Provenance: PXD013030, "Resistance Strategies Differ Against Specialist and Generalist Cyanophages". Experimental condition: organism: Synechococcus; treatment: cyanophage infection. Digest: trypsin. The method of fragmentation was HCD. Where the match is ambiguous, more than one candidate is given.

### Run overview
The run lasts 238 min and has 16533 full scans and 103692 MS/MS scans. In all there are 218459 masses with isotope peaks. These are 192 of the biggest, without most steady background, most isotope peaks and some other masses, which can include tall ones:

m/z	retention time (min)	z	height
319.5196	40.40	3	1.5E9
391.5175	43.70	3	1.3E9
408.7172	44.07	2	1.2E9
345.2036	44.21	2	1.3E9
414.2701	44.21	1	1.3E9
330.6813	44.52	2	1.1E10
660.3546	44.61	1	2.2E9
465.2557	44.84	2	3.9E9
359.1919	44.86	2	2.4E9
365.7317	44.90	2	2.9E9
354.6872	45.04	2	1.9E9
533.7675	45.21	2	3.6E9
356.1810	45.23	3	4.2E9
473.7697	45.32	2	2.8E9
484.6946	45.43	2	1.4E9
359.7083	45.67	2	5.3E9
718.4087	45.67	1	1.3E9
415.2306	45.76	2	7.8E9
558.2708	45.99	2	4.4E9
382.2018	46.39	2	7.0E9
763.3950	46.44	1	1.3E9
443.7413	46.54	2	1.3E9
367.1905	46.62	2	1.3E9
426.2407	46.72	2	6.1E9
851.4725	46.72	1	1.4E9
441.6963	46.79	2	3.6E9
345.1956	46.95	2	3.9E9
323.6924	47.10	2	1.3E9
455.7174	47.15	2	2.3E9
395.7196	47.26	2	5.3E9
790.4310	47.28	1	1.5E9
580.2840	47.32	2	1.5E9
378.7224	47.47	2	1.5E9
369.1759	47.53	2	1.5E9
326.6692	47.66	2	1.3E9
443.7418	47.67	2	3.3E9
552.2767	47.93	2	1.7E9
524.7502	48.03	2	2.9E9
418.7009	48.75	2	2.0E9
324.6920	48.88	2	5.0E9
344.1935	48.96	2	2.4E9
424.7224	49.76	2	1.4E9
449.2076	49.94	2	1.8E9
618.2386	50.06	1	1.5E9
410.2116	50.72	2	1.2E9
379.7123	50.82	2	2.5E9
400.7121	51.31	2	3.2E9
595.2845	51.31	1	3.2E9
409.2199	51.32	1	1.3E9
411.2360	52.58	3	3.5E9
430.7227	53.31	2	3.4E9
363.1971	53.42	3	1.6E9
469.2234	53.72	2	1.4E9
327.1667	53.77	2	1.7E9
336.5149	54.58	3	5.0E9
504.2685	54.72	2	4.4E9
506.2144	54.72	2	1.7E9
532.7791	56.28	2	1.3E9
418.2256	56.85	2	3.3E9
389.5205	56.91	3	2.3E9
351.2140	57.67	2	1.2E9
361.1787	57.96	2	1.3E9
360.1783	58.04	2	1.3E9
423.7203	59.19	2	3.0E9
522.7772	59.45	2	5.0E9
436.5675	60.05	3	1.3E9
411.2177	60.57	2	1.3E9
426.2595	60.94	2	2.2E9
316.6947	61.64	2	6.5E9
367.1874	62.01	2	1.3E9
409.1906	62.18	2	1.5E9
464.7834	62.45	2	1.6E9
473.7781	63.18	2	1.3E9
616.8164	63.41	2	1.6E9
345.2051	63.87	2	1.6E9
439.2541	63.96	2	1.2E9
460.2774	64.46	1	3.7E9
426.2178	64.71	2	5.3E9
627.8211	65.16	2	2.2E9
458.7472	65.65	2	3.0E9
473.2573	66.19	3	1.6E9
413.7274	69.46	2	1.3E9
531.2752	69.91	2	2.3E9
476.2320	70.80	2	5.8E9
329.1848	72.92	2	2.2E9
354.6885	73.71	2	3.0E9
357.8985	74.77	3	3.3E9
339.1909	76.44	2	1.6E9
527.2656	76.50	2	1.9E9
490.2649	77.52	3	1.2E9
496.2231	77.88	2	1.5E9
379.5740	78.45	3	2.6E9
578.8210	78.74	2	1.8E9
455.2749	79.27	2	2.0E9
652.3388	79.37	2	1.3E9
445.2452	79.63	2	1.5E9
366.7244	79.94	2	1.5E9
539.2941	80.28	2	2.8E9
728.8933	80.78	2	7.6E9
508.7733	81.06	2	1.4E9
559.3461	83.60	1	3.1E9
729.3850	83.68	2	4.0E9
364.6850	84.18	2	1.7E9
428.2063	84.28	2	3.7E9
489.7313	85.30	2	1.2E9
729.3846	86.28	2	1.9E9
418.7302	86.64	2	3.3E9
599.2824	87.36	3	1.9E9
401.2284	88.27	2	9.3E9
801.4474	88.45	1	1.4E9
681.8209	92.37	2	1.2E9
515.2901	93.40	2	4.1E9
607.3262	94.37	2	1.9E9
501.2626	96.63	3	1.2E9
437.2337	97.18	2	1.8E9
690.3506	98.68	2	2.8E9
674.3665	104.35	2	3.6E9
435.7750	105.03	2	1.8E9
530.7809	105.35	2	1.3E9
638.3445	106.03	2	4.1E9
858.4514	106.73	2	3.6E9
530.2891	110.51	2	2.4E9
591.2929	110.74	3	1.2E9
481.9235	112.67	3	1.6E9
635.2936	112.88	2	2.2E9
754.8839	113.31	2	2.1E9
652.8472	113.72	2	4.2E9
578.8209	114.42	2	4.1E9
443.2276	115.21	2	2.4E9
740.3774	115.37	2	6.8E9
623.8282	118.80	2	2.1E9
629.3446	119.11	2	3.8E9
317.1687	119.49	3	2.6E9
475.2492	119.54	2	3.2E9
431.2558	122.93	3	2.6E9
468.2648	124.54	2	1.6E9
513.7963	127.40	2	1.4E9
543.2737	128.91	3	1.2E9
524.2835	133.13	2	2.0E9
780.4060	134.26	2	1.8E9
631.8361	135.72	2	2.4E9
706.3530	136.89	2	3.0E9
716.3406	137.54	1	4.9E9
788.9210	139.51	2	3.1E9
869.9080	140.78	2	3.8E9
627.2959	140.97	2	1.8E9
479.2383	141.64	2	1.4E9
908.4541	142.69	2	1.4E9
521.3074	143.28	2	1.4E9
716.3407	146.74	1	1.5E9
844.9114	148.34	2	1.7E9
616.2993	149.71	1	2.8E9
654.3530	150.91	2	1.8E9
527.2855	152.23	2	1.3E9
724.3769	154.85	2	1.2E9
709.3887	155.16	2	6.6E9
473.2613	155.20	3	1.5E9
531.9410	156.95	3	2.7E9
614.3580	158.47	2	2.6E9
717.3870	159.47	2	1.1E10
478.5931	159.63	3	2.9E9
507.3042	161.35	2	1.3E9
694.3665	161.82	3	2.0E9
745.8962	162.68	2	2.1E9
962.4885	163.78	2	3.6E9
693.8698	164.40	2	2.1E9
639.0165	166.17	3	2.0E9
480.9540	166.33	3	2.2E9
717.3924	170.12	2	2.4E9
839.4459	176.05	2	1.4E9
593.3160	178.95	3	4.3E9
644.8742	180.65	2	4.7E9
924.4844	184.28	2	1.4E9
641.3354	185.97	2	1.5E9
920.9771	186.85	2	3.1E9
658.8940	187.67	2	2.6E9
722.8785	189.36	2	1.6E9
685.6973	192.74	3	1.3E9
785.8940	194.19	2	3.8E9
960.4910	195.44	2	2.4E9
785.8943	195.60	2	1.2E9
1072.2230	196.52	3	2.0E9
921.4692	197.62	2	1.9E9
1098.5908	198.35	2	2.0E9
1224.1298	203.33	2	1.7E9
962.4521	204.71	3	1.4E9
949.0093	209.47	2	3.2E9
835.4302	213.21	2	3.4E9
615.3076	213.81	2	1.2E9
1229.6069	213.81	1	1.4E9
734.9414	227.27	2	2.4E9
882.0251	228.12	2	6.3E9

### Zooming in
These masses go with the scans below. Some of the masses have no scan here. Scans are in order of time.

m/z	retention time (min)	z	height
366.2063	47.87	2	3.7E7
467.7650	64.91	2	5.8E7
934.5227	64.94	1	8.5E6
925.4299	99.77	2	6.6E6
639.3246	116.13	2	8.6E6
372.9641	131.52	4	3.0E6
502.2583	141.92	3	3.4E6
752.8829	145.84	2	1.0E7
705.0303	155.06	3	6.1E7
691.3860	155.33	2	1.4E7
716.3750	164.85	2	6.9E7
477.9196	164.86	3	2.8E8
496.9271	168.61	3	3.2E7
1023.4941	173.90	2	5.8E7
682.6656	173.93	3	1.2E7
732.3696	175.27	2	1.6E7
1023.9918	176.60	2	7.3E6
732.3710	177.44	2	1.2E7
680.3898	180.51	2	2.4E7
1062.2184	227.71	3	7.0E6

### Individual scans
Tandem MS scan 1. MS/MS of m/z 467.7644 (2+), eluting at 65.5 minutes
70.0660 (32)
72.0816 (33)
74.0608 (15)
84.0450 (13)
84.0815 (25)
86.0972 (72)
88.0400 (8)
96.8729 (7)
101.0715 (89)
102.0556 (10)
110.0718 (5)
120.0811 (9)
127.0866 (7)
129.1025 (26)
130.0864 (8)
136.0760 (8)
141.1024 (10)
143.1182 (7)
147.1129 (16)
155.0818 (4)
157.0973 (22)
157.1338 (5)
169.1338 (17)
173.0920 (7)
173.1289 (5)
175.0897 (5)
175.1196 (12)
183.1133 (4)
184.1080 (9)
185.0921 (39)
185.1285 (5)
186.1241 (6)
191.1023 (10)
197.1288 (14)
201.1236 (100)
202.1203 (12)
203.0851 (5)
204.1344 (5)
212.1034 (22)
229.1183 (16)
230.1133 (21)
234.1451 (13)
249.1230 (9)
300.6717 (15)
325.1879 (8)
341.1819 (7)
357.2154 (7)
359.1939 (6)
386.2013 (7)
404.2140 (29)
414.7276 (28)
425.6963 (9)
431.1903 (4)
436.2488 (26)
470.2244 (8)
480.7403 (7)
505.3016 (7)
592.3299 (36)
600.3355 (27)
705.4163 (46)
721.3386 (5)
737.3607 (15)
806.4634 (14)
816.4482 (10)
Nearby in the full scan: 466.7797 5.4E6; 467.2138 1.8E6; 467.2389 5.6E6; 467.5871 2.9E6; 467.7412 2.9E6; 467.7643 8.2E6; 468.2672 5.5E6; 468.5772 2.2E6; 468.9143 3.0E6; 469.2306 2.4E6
Fragment ions: 147.1129: y1, 234.1451: y2, 505.3016: y5, 592.3299: y6, 705.4163: y7, 806.4634: y8, 230.1133: b2, 129.1025: y1-H2O, 130.0864: y1-NH3, 212.1034: b2-H2O, 325.1879: b3-H2O, 101.0715: a1, 202.1203: a2, 359.1939: internal TLSG, 74.0608: immonium T, 84.0815: immonium K-NH3, 86.0972: immonium L/I
Rank 1: (+57.02)-ATLSGTISK [fairly confident, 85%]

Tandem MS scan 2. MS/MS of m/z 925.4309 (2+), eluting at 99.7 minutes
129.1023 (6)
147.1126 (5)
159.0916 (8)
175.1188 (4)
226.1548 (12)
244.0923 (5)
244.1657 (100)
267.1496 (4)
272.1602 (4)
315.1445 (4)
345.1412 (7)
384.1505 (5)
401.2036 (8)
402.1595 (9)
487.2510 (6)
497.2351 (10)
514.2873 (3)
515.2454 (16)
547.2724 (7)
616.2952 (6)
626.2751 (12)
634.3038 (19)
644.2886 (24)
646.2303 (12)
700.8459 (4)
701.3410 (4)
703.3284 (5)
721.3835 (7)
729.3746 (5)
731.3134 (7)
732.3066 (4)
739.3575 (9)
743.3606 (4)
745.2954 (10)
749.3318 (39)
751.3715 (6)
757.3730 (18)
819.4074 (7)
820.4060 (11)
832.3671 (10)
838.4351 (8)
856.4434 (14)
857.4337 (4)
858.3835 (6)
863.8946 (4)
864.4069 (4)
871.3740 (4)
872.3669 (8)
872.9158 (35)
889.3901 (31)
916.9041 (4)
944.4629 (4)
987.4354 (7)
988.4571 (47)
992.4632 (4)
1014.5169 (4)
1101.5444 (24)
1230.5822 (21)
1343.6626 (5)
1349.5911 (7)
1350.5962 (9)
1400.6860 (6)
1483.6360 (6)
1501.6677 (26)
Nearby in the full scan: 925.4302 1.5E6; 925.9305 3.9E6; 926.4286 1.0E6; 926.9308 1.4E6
Fragment ions: -
Rank 1: unidentified

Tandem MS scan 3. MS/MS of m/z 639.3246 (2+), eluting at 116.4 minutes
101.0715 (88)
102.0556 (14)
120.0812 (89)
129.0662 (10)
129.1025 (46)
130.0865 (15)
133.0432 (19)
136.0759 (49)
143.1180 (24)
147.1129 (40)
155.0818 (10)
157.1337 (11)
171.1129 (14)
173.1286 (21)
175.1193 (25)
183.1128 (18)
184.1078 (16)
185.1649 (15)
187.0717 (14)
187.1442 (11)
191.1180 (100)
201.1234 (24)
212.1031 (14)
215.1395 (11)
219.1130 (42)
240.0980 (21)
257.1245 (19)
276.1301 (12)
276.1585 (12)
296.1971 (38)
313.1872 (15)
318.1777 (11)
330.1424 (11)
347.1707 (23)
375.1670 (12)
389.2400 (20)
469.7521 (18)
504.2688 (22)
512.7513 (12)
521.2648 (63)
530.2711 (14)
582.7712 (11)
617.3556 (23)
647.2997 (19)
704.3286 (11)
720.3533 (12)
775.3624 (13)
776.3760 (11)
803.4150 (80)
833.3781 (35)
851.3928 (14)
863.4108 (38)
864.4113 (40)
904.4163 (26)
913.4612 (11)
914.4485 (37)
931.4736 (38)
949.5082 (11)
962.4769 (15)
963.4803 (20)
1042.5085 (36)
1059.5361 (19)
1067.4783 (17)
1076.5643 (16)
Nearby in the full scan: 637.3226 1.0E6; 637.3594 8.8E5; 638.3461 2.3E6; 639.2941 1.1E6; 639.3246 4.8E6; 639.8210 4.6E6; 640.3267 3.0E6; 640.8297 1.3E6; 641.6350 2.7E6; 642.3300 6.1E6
Fragment ions: 147.1129: y1, 276.1585: y2, 389.2400: y3, 504.2688: y4, 617.3556: y5, 803.4150: y7, 931.4736: y8, 1059.5361: y9, 530.2711: y9^2+, 219.1130: b2, 347.1707: b3, 129.1025: y1-H2O, 130.0865: y1-NH3, 913.4612: y8-H2O, 914.4485: y8-NH3, 1042.5085: y9-NH3, 521.2648: y9-H2O^2+, 330.1424: b3-NH3, 191.1180: a2, 187.0717: internal GE, 257.1245: internal QQ, 101.0715: immonium Q, 102.0556: immonium E, 120.0812: immonium F
Rank 1: AFQQGELDLEK [confident, 99%]

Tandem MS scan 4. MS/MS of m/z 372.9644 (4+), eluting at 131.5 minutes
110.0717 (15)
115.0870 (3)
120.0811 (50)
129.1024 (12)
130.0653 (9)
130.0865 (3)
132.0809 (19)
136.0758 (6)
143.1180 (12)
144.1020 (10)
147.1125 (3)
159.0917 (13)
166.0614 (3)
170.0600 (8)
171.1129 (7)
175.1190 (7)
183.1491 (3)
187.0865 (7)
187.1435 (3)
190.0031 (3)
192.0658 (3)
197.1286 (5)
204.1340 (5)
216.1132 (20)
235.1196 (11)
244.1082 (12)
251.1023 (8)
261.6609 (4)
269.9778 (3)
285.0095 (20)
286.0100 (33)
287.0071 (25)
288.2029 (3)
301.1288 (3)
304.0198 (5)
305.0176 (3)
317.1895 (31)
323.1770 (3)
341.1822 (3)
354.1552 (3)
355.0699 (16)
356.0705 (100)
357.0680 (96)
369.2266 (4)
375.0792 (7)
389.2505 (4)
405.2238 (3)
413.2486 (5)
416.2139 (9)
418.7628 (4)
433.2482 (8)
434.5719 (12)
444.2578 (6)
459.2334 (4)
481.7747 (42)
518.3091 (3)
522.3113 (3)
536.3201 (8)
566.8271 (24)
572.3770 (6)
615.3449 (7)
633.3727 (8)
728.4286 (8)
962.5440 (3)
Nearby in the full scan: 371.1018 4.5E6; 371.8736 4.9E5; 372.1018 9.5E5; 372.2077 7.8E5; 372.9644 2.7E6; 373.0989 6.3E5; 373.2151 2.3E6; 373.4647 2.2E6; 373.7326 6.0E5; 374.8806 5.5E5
Fragment ions: 204.1340: y2, 416.2139: y4, 615.3449: y6, 728.4286: y7, 433.2482: y8^2+, 962.5440: y9, 481.7747: y9^2+, 566.8271: y11^2+, 171.1129: b2, 143.1180: a2, 110.0717: immonium H, 159.0917: immonium W
Rank 1: LGWGLPHIAKPDKG [confident, 99%]

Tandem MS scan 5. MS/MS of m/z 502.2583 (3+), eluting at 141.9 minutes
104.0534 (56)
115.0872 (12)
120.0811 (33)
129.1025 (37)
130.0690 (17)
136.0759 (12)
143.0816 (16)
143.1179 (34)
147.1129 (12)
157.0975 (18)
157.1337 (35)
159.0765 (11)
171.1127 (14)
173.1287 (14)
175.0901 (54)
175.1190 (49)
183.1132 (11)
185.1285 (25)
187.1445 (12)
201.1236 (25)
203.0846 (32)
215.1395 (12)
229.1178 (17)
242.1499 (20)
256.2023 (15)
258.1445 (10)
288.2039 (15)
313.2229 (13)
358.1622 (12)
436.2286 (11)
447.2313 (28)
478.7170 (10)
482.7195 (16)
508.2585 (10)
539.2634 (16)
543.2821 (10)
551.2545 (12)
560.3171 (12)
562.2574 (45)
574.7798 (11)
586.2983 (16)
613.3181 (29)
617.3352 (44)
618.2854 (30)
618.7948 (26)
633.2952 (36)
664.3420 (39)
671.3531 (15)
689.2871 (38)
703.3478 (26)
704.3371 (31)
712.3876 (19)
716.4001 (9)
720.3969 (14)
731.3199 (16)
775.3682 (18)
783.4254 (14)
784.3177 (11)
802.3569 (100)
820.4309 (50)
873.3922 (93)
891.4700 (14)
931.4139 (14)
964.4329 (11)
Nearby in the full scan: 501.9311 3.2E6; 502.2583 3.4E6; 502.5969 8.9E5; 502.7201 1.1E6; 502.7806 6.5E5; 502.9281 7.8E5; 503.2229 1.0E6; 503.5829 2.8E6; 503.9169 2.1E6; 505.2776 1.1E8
Fragment ions: 175.1190: y1, 964.4329: y7, 482.7195: y7^2+, 539.2634: y8^2+, 574.7798: y9^2+, 703.3478: y12^2+, 157.0975: b2, 671.3531: y12-CH4SO^2+, 129.1025: a2, 104.0534: immonium M, 120.0811: immonium F
Rank 1: VGLSALTM(+15.99)AEH(+57.02)FR [tentative, 60%] / VGLSALTM(+15.99)AE(+57.02)HFR [doubtful, 10%]
Localization is not certain.

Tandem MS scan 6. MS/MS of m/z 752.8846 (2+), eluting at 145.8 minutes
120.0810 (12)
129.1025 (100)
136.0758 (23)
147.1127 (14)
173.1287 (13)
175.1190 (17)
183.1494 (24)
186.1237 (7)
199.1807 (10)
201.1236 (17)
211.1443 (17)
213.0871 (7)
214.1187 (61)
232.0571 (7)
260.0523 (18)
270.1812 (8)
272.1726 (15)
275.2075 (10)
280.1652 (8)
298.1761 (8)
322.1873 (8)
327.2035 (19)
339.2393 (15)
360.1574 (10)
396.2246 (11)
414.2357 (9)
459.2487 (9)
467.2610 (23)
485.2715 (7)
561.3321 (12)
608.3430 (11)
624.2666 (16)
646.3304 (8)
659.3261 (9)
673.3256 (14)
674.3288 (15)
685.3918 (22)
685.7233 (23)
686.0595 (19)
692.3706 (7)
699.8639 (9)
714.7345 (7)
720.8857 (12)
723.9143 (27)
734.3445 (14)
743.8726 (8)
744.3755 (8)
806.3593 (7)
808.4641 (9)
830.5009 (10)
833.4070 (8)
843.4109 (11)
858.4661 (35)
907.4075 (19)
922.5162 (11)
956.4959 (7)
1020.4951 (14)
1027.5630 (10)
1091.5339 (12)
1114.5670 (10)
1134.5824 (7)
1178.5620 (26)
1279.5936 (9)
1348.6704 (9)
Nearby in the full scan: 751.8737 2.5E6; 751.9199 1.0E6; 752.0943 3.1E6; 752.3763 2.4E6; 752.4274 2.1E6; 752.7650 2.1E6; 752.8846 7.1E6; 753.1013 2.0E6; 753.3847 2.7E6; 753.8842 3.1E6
Fragment ions: 175.1190: y1, 322.1873: y2, 459.2487: y3, 659.3261: y5, 806.3593: y6, 907.4075: y7, 1020.4951: y8, 1091.5339: y9, 1178.5620: y10, 646.3304: y11^2+, 1348.6704: y12, 214.1187: b2, 327.2035: b3, 414.2357: b4, 485.2715: b5, 843.4109: y7-CH4SO, 956.4959: y8-CH4SO, 1114.5670: y10-CH4SO, 396.2246: b4-H2O, 467.2610: b5-H2O, 129.1025: a1, 186.1237: a2, 720.8857: p-CH4SO^2+, 743.8726: p-H2O^2+, 744.3755: p-NH3^2+, 173.1287: internal LS-CO, 201.1236: internal LS, 120.0810: immonium F
Rank 1: (+57.02)-VGLSALTM(+15.99)AEHFR [fairly confident, 90%]

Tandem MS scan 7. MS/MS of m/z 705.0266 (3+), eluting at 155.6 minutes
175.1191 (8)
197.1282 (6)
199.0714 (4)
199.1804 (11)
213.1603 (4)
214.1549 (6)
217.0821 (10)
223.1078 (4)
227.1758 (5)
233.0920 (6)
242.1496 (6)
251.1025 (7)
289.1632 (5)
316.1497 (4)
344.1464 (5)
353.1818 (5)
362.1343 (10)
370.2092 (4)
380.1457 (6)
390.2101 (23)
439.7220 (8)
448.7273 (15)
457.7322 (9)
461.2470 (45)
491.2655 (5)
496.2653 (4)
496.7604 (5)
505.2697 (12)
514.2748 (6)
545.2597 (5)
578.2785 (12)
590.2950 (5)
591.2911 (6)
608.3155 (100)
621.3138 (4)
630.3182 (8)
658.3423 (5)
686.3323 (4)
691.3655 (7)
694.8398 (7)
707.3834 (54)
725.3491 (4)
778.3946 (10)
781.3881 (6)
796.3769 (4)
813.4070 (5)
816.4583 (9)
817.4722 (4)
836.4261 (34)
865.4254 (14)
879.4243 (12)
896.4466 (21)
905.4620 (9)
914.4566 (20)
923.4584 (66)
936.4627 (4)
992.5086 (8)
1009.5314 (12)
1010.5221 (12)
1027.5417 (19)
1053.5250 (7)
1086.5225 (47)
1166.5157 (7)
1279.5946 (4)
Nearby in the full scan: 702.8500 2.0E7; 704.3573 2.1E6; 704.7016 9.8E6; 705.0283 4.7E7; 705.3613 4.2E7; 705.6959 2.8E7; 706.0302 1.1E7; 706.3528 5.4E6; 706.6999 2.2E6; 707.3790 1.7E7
Fragment ions: 175.1191: y1, 289.1632: y2, 390.2101: y3, 461.2470: y4, 608.3155: y5, 707.3834: y6, 836.4261: y7, 923.4584: y8, 1086.5225: y9, 936.4627: y16^2+, 242.1496: b2, 370.2092: b3, 813.4070: b7, 914.4566: b8, 457.7322: b8^2+, 1027.5417: b9, 514.2748: b9^2+, 591.2911: y5-NH3, 353.1818: b3-NH3, 725.3491: b6-NH3, 796.3769: b7-NH3, 896.4466: b8-H2O, 448.7273: b8-H2O^2+, 1009.5314: b9-H2O, 1010.5221: b9-NH3, 505.2697: b9-H2O^2+, 630.3182: b11-H2O^2+, 694.8398: b12-H2O^2+, 214.1549: a2, 199.0714: internal SE-H2O, 217.0821: internal SE, 223.1078: internal YS-CO, 233.0920: internal YS-H2O, 251.1025: internal YS, 316.1497: internal SEV, 362.1343: internal YSE-H2O, 380.1457: internal YSE
Rank 1: QLQKEDATIYSEVFATNR [confident, 99%]

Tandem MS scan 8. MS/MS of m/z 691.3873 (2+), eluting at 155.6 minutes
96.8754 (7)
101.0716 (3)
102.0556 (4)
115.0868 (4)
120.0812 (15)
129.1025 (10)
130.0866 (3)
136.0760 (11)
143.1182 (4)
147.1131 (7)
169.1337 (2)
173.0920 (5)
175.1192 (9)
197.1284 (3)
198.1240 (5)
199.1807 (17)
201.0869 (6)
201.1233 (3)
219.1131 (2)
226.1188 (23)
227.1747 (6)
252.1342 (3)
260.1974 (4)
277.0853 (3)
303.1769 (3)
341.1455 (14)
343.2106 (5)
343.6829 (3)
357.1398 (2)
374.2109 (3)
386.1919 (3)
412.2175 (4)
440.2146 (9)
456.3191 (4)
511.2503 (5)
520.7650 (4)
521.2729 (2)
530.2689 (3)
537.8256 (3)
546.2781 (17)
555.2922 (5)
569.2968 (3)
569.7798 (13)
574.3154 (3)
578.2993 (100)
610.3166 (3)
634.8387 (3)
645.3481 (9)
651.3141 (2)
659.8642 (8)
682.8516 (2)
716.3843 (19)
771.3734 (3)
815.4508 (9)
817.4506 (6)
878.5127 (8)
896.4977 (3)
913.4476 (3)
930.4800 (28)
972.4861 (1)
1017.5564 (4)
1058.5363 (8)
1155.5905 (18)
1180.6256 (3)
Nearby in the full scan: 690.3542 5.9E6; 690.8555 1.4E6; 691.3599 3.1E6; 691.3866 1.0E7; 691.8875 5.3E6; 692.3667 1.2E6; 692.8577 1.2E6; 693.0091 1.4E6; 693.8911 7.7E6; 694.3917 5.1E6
Fragment ions: 175.1192: y1, 303.1769: y2, 546.2781: y4, 645.3481: y5, 716.3843: y6, 815.4508: y7, 930.4800: y8, 1058.5363: y9, 1155.5905: y10, 578.2993: y10^2+, 634.8387: y11^2+, 227.1747: b2, 913.4476: y8-NH3, 520.7650: y9-H2O^2+, 569.2968: y10-H2O^2+, 569.7798: y10-NH3^2+, 199.1807: a2, 198.1240: internal PQ-CO, 226.1188: internal PQ, 341.1455: internal PQD, 440.2146: internal PQDV, 511.2503: internal PQDVA, 610.3166: internal PQDVAV, 101.0716: immonium Q
Rank 1: LLPQDVAVGWQR [confident, 99%]

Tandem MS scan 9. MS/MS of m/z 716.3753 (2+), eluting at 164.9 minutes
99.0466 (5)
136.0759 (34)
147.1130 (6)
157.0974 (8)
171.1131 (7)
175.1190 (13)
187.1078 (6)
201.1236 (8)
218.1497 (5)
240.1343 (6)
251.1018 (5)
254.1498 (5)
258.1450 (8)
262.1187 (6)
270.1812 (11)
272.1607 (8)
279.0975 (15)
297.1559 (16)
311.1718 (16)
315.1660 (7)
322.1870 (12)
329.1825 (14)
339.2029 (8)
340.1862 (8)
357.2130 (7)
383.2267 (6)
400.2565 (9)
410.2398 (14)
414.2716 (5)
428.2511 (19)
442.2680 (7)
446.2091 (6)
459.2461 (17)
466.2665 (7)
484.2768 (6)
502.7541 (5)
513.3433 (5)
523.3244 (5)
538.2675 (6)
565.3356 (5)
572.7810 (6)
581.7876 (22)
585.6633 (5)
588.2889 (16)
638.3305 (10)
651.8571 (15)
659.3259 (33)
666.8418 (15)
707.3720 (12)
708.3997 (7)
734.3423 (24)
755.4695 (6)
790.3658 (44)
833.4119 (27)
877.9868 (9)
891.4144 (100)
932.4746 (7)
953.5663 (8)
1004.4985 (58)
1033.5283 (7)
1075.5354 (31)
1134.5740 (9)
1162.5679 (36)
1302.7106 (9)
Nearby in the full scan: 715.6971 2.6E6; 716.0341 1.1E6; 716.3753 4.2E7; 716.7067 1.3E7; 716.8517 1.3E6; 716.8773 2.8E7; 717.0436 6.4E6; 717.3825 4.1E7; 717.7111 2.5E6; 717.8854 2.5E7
Compared with scan 6, the neutral mass is about 73.02 Da lighter. Recurring here: that scan's y1, y2, y3 and y5.
Fragment ions: 175.1190: y1, 322.1870: y2, 459.2461: y3, 588.2889: y4, 659.3259: y5, 790.3658: y6, 891.4144: y7, 446.2091: y7^2+, 1004.4985: y8, 502.7541: y8^2+, 1075.5354: y9, 538.2675: y9^2+, 1162.5679: y10, 581.7876: y10^2+, 638.3305: y11^2+, 666.8418: y12^2+, 157.0974: b2, 270.1812: b3, 357.2130: b4, 428.2511: b5, 572.7810: y10-H2O^2+, 339.2029: b4-H2O, 410.2398: b5-H2O, 523.3244: b6-H2O, 400.2565: a5, 707.3720: p-H2O^2+, 171.1131: internal GL, 201.1236: internal LS, 240.1343: internal GLS-H2O, 254.1498: internal LSA-H2O, 258.1450: internal GLS, 272.1607: internal LSA, 329.1825: internal GLSA
Rank 1: VGLSALTMAEHFR [confident, 99%]

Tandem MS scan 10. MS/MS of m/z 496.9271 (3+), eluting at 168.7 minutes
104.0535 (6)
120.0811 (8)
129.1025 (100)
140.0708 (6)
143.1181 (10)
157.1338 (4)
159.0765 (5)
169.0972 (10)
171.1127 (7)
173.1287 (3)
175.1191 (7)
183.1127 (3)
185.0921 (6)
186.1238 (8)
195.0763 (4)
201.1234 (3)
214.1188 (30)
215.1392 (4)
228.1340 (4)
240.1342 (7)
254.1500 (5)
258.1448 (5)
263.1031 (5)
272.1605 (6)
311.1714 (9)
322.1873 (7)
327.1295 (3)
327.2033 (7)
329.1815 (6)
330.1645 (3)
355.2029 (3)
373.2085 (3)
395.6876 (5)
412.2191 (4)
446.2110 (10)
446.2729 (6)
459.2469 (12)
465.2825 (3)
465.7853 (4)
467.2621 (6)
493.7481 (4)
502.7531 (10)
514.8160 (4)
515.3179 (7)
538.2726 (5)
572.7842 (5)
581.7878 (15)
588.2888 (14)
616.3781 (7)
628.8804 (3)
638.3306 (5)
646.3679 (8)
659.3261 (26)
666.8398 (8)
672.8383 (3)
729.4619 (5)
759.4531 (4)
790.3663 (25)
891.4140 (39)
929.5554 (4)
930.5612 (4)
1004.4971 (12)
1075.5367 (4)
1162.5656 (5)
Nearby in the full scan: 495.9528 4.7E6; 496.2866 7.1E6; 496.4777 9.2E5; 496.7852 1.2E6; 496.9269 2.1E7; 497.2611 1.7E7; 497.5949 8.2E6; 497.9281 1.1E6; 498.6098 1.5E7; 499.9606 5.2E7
Compared with scan 9, this peptide measures about 57.02 Da heavier. Recurring here: scan 9's y8, y8^2+, y9, y9^2+, y10, y10^2+, y11^2+ and y12^2+. Shifted by that mass: that scan's b2 to 214.1188, b3 to 327.2033.
Fragment ions: 175.1191: y1, 322.1873: y2, 459.2469: y3, 588.2888: y4, 659.3261: y5, 330.1645: y5^2+, 790.3663: y6, 395.6876: y6^2+, 891.4140: y7, 446.2110: y7^2+, 1004.4971: y8, 502.7531: y8^2+, 1075.5367: y9, 538.2726: y9^2+, 1162.5656: y10, 581.7878: y10^2+, 638.3306: y11^2+, 666.8398: y12^2+, 214.1188: b2, 327.2033: b3, 493.7481: y8-H2O^2+, 572.7842: y10-H2O^2+, 467.2621: b5-H2O, 129.1025: a1, 186.1238: a2, 143.1181: internal GL-CO, 159.0765: internal SA, 171.1127: internal GL, 173.1287: internal LS-CO, 183.1127: internal LS-H2O, 201.1234: internal LS, 215.1392: internal LT, 240.1342: internal GLS-H2O, 254.1500: internal LSA-H2O, 258.1448: internal GLS, 272.1605: internal LSA, 329.1815: internal GLSA, 373.2085: internal SALT, 104.0535: immonium M, 120.0811: immonium F
Rank 1: (+57.02)-VGLSALTMAEHFR [fairly confident, 85%]

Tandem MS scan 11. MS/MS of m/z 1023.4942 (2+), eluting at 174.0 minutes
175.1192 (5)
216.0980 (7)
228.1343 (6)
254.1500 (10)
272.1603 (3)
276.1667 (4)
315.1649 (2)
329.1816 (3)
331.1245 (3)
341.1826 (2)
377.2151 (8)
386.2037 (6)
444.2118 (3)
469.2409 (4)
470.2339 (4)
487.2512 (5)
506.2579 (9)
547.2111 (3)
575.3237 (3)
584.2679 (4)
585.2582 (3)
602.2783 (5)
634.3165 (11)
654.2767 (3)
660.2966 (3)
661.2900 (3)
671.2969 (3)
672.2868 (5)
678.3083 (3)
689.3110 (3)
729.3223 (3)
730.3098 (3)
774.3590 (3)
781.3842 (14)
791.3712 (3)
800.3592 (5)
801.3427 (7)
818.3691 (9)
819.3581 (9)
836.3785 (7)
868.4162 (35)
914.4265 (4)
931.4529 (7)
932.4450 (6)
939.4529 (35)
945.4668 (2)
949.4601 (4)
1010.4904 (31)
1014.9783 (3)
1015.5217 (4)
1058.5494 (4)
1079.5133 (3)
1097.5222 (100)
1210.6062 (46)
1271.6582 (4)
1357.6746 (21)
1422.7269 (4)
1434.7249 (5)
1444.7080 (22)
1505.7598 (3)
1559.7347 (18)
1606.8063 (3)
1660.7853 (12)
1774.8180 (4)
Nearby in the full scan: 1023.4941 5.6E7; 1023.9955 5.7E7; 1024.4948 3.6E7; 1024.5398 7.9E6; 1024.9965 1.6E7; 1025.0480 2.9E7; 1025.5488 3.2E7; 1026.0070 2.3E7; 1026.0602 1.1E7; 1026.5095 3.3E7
Fragment ions: 175.1192: y1, 276.1667: y2, 377.2151: y3, 506.2579: y4, 634.3165: y5, 781.3842: y6, 868.4162: y7, 939.4529: y8, 1010.4904: y9, 1097.5222: y10, 1210.6062: y11, 1357.6746: y12, 1444.7080: y13, 1559.7347: y14, 1660.7853: y15, 1774.8180: y16, 272.1603: b3, 386.2037: b4, 487.2512: b5, 602.2783: b6, 689.3110: b7, 836.3785: b8, 949.4601: b9, 1079.5133: y10-H2O, 254.1500: b3-H2O, 469.2409: b5-H2O, 584.2679: b6-H2O, 671.2969: b7-H2O, 672.2868: b7-NH3, 818.3691: b8-H2O, 819.3581: b8-NH3, 931.4529: b9-H2O, 932.4450: b9-NH3, 1014.9783: p-NH3^2+, 216.0980: internal NT, 228.1343: internal LN, 315.1649: internal SLN, 329.1816: internal LNT, 331.1245: internal NTD, 444.2118: internal LNTD
Rank 1: ASLNTDSFISAASFQETTR [confident, 99%]

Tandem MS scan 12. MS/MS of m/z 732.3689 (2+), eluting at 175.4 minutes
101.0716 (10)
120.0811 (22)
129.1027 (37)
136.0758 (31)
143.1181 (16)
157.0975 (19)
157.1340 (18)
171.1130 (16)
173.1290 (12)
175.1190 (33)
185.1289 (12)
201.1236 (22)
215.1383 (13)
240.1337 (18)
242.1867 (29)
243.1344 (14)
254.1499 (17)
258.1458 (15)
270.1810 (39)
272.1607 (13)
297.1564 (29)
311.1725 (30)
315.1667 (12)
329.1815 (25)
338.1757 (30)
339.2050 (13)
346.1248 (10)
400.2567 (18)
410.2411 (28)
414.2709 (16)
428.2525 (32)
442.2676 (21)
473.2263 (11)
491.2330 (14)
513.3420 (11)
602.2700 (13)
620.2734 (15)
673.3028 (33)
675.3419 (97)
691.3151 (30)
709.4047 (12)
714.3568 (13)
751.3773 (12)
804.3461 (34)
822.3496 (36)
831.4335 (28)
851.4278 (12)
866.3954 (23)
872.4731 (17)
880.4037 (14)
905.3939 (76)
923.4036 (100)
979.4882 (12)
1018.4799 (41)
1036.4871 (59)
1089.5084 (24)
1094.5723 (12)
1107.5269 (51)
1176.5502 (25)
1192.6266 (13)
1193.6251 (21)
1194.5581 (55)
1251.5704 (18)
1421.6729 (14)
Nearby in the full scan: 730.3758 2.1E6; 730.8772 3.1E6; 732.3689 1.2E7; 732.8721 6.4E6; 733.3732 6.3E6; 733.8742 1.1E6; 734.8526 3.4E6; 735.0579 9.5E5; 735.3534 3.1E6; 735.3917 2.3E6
Fragment ions: -
Rank 1: no reliable match

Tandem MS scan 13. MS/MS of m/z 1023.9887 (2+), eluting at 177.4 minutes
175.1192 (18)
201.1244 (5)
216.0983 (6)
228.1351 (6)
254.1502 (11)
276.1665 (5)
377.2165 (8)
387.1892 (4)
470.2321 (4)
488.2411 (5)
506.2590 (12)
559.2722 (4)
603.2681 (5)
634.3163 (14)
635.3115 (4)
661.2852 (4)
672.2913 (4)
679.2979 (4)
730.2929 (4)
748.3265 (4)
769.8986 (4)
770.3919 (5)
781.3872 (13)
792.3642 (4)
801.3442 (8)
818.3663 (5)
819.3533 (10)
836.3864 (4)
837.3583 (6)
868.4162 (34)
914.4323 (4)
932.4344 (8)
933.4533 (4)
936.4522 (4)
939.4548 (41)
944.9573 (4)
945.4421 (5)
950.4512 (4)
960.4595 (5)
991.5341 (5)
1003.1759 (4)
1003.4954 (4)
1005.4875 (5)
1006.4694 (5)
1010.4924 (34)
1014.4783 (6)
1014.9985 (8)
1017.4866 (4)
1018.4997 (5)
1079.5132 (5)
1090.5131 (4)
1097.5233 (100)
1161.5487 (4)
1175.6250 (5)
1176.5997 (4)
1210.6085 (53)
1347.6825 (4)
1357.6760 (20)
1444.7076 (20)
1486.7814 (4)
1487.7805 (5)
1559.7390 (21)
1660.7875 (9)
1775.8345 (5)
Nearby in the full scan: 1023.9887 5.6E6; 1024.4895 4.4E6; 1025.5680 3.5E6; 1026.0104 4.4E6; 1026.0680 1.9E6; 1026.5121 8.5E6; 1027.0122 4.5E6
Against scan 11, the neutral mass is about 0.99 Da heavier. Recurring here: scan 11's y8, y9, y10, y11, y12, y13, y14 and y15. Shifted by that mass: that scan's b4 to 387.1892, b5 to 488.2411, b6 to 603.2681, b8 to 837.3583, b9 to 950.4512.
Fragment ions: 175.1192: y1, 276.1665: y2, 377.2165: y3, 506.2590: y4, 634.3163: y5, 781.3872: y6, 868.4162: y7, 939.4548: y8, 1010.4924: y9, 1097.5233: y10, 1210.6085: y11, 1357.6760: y12, 1444.7076: y13, 1559.7390: y14, 1660.7875: y15, 944.9573: y17^2+, 387.1892: b4, 488.2411: b5, 603.2681: b6, 837.3583: b8, 950.4512: b9, 1079.5132: y10-H2O, 254.1502: b3-H2O, 470.2321: b5-H2O, 672.2913: b7-H2O, 819.3533: b8-H2O, 932.4344: b9-H2O, 1090.5131: b11-H2O, 1161.5487: b12-H2O, 201.1244: internal SL
Rank 1: ASLN(+0.98)TDSFISAASFQETTR [confident, 99%]

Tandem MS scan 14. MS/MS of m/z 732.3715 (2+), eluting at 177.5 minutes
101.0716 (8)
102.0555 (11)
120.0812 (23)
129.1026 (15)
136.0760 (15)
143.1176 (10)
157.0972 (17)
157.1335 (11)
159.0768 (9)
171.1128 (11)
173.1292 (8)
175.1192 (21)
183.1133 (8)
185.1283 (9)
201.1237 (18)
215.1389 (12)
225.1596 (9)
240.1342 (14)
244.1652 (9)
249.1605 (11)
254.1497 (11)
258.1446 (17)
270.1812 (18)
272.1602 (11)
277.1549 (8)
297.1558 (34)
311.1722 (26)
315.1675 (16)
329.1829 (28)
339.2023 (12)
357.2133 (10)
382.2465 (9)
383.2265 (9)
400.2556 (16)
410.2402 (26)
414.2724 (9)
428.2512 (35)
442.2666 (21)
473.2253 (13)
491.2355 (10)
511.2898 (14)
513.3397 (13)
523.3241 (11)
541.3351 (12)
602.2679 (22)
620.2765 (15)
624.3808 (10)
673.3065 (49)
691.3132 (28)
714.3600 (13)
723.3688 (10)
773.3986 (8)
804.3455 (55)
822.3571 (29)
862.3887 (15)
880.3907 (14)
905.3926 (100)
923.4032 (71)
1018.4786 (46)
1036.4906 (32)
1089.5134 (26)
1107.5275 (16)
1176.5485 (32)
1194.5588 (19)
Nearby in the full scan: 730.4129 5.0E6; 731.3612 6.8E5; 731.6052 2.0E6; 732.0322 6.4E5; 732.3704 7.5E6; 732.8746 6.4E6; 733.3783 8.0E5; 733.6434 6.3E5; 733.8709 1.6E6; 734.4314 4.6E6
Relative to scan 9, this peptide measures about 31.99 Da heavier. Recurring here: that scan's b2, b3, b4, b5 and y1. Moved by the same mass: that scan's y6 to 822.3571, y7 to 923.4032, y8 to 1036.4906, y9 to 1107.5275, y10 to 1194.5588.
Fragment ions: 175.1192: y1, 822.3571: y6, 923.4032: y7, 1036.4906: y8, 1107.5275: y9, 1194.5588: y10, 157.0972: b2, 270.1812: b3, 357.2133: b4, 428.2512: b5, 541.3351: b6, 804.3455: y6-H2O, 905.3926: y7-H2O, 1018.4786: y8-H2O, 1089.5134: y9-H2O, 1176.5485: y10-H2O, 339.2023: b4-H2O, 410.2402: b5-H2O, 523.3241: b6-H2O, 129.1026: a2, 400.2556: a5, 513.3397: a6, 723.3688: p-H2O^2+, 143.1176: internal GL-CO, 157.1335: internal AL-CO, 159.0768: internal SA, 171.1128: internal GL, 173.1292: internal LS-CO, 183.1133: internal LS-H2O, 185.1283: internal AL, 201.1237: internal LS, 215.1389: internal LT, 240.1342: internal GLS-H2O, 254.1497: internal LSA-H2O, 258.1446: internal GLS, 272.1602: internal LSA, 329.1829: internal GLSA, 102.0555: immonium E, 120.0812: immonium F
Rank 1: VGLSALTM(+15.99)AEH(+15.99)FR [leaning, 70%]

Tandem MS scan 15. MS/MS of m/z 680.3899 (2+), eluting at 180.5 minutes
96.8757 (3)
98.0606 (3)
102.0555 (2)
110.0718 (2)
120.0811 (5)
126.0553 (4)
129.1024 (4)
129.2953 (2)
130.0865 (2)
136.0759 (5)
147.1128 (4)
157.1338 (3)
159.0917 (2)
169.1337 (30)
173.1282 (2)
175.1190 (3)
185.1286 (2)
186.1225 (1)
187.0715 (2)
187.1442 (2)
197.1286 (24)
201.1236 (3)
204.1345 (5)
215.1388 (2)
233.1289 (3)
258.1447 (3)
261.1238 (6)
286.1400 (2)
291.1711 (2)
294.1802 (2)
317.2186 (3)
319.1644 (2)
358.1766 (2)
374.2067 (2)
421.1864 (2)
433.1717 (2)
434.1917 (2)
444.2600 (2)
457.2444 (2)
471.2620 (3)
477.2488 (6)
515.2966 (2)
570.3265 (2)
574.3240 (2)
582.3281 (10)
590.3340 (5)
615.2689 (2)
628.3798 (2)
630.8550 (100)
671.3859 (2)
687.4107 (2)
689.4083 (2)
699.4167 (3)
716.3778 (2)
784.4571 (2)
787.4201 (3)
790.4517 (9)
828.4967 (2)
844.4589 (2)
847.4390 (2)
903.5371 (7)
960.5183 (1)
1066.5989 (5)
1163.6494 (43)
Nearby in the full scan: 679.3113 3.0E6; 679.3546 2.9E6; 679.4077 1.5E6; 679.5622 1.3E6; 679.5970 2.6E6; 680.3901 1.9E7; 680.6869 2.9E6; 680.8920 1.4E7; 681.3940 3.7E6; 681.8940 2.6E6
Fragment ions: 147.1128: y1, 204.1345: y2, 317.2186: y3, 477.2488: y4, 590.3340: y5, 689.4083: y6, 790.4517: y7, 903.5371: y8, 1066.5989: y9, 1163.6494: y10, 582.3281: y10^2+, 630.8550: y11^2+, 197.1286: b2, 294.1802: b3, 457.2444: b4, 570.3265: b5, 129.1024: y1-H2O, 130.0865: y1-NH3, 186.1225: y2-H2O, 169.1337: a2, 173.1282: internal TV-CO, 187.1442: internal IT-CO, 201.1236: internal TV, 215.1388: internal IT, 233.1289: internal PY-CO, 261.1238: internal PY, 358.1766: internal PPY, 374.2067: internal PYI, 471.2620: internal PPYI, 574.3240: internal PYITV, 687.4107: internal PYITVI, 136.0759: immonium Y
Rank 1: VPPYITVIC(+57.02)LGK [confident, 99%]

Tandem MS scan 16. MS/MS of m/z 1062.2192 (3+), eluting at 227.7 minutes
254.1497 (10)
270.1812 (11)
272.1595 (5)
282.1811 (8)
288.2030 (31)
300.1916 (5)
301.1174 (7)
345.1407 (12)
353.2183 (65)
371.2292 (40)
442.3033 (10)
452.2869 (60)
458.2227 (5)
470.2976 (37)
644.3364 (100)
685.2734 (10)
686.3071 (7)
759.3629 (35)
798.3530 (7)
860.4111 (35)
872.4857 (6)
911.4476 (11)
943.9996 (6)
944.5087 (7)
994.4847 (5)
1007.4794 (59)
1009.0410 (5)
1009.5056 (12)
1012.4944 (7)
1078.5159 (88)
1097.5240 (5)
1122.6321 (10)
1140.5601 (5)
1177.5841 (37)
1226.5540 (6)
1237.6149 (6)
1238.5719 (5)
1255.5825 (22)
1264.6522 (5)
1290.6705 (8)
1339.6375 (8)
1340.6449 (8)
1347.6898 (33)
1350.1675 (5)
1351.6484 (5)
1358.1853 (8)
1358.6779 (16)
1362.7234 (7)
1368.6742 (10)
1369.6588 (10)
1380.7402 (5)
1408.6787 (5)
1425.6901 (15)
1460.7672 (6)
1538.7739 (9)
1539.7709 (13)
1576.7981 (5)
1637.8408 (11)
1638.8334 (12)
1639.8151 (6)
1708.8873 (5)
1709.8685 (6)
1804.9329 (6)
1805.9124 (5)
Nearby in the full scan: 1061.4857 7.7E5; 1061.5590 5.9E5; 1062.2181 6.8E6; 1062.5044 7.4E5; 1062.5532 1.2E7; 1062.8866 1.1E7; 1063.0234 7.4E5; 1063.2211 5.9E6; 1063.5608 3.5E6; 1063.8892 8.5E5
Fragment ions: 288.2030: y2, 644.3364: y6, 759.3629: y7, 860.4111: y8, 1007.4794: y9, 1078.5159: y10, 1177.5841: y11, 1290.6705: y12, 1347.6898: y13, 1460.7672: y14, 1358.1853: y26^2+, 270.1812: b3, 371.2292: b4, 470.2976: b5, 1380.7402: b14, 353.2183: b4-H2O, 452.2869: b5-H2O, 1362.7234: b14-H2O, 442.3033: a5, 254.1497: internal VPG, 272.1595: internal AVT, 282.1811: internal VTV-H2O, 300.1916: internal VTV, 345.1407: internal TQD, 458.2227: internal LTQD, 1358.6779: y26^2+ isotope
Rank 1: VAVTVPGDNSVDLLTQDIGLVAFTDPSGDLR [fairly confident, 90%]

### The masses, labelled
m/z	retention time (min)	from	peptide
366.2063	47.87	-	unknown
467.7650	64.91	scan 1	(+57.02)-ATLSGTISK
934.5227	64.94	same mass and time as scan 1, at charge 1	(+57.02)-ATLSGTISK
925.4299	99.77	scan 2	unknown
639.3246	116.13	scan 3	AFQQGELDLEK
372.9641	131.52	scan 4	LGWGLPHIAKPDKG
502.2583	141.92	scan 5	VGLSALTM(+15.99)AEH(+57.02)FR (uncertain)
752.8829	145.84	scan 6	(+57.02)-VGLSALTM(+15.99)AEHFR
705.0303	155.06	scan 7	QLQKEDATIYSEVFATNR
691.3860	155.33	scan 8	LLPQDVAVGWQR
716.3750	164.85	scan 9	VGLSALTMAEHFR
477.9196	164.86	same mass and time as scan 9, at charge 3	VGLSALTMAEHFR
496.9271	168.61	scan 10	(+57.02)-VGLSALTMAEHFR
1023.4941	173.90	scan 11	ASLNTDSFISAASFQETTR
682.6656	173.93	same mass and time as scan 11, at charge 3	ASLNTDSFISAASFQETTR
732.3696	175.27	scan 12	unknown
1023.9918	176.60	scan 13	ASLN(+0.98)TDSFISAASFQETTR
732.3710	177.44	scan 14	VGLSALTM(+15.99)AEH(+15.99)FR (uncertain)
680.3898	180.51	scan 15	VPPYITVIC(+57.02)LGK
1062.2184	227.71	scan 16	VAVTVPGDNSVDLLTQDIGLVAFTDPSGDLR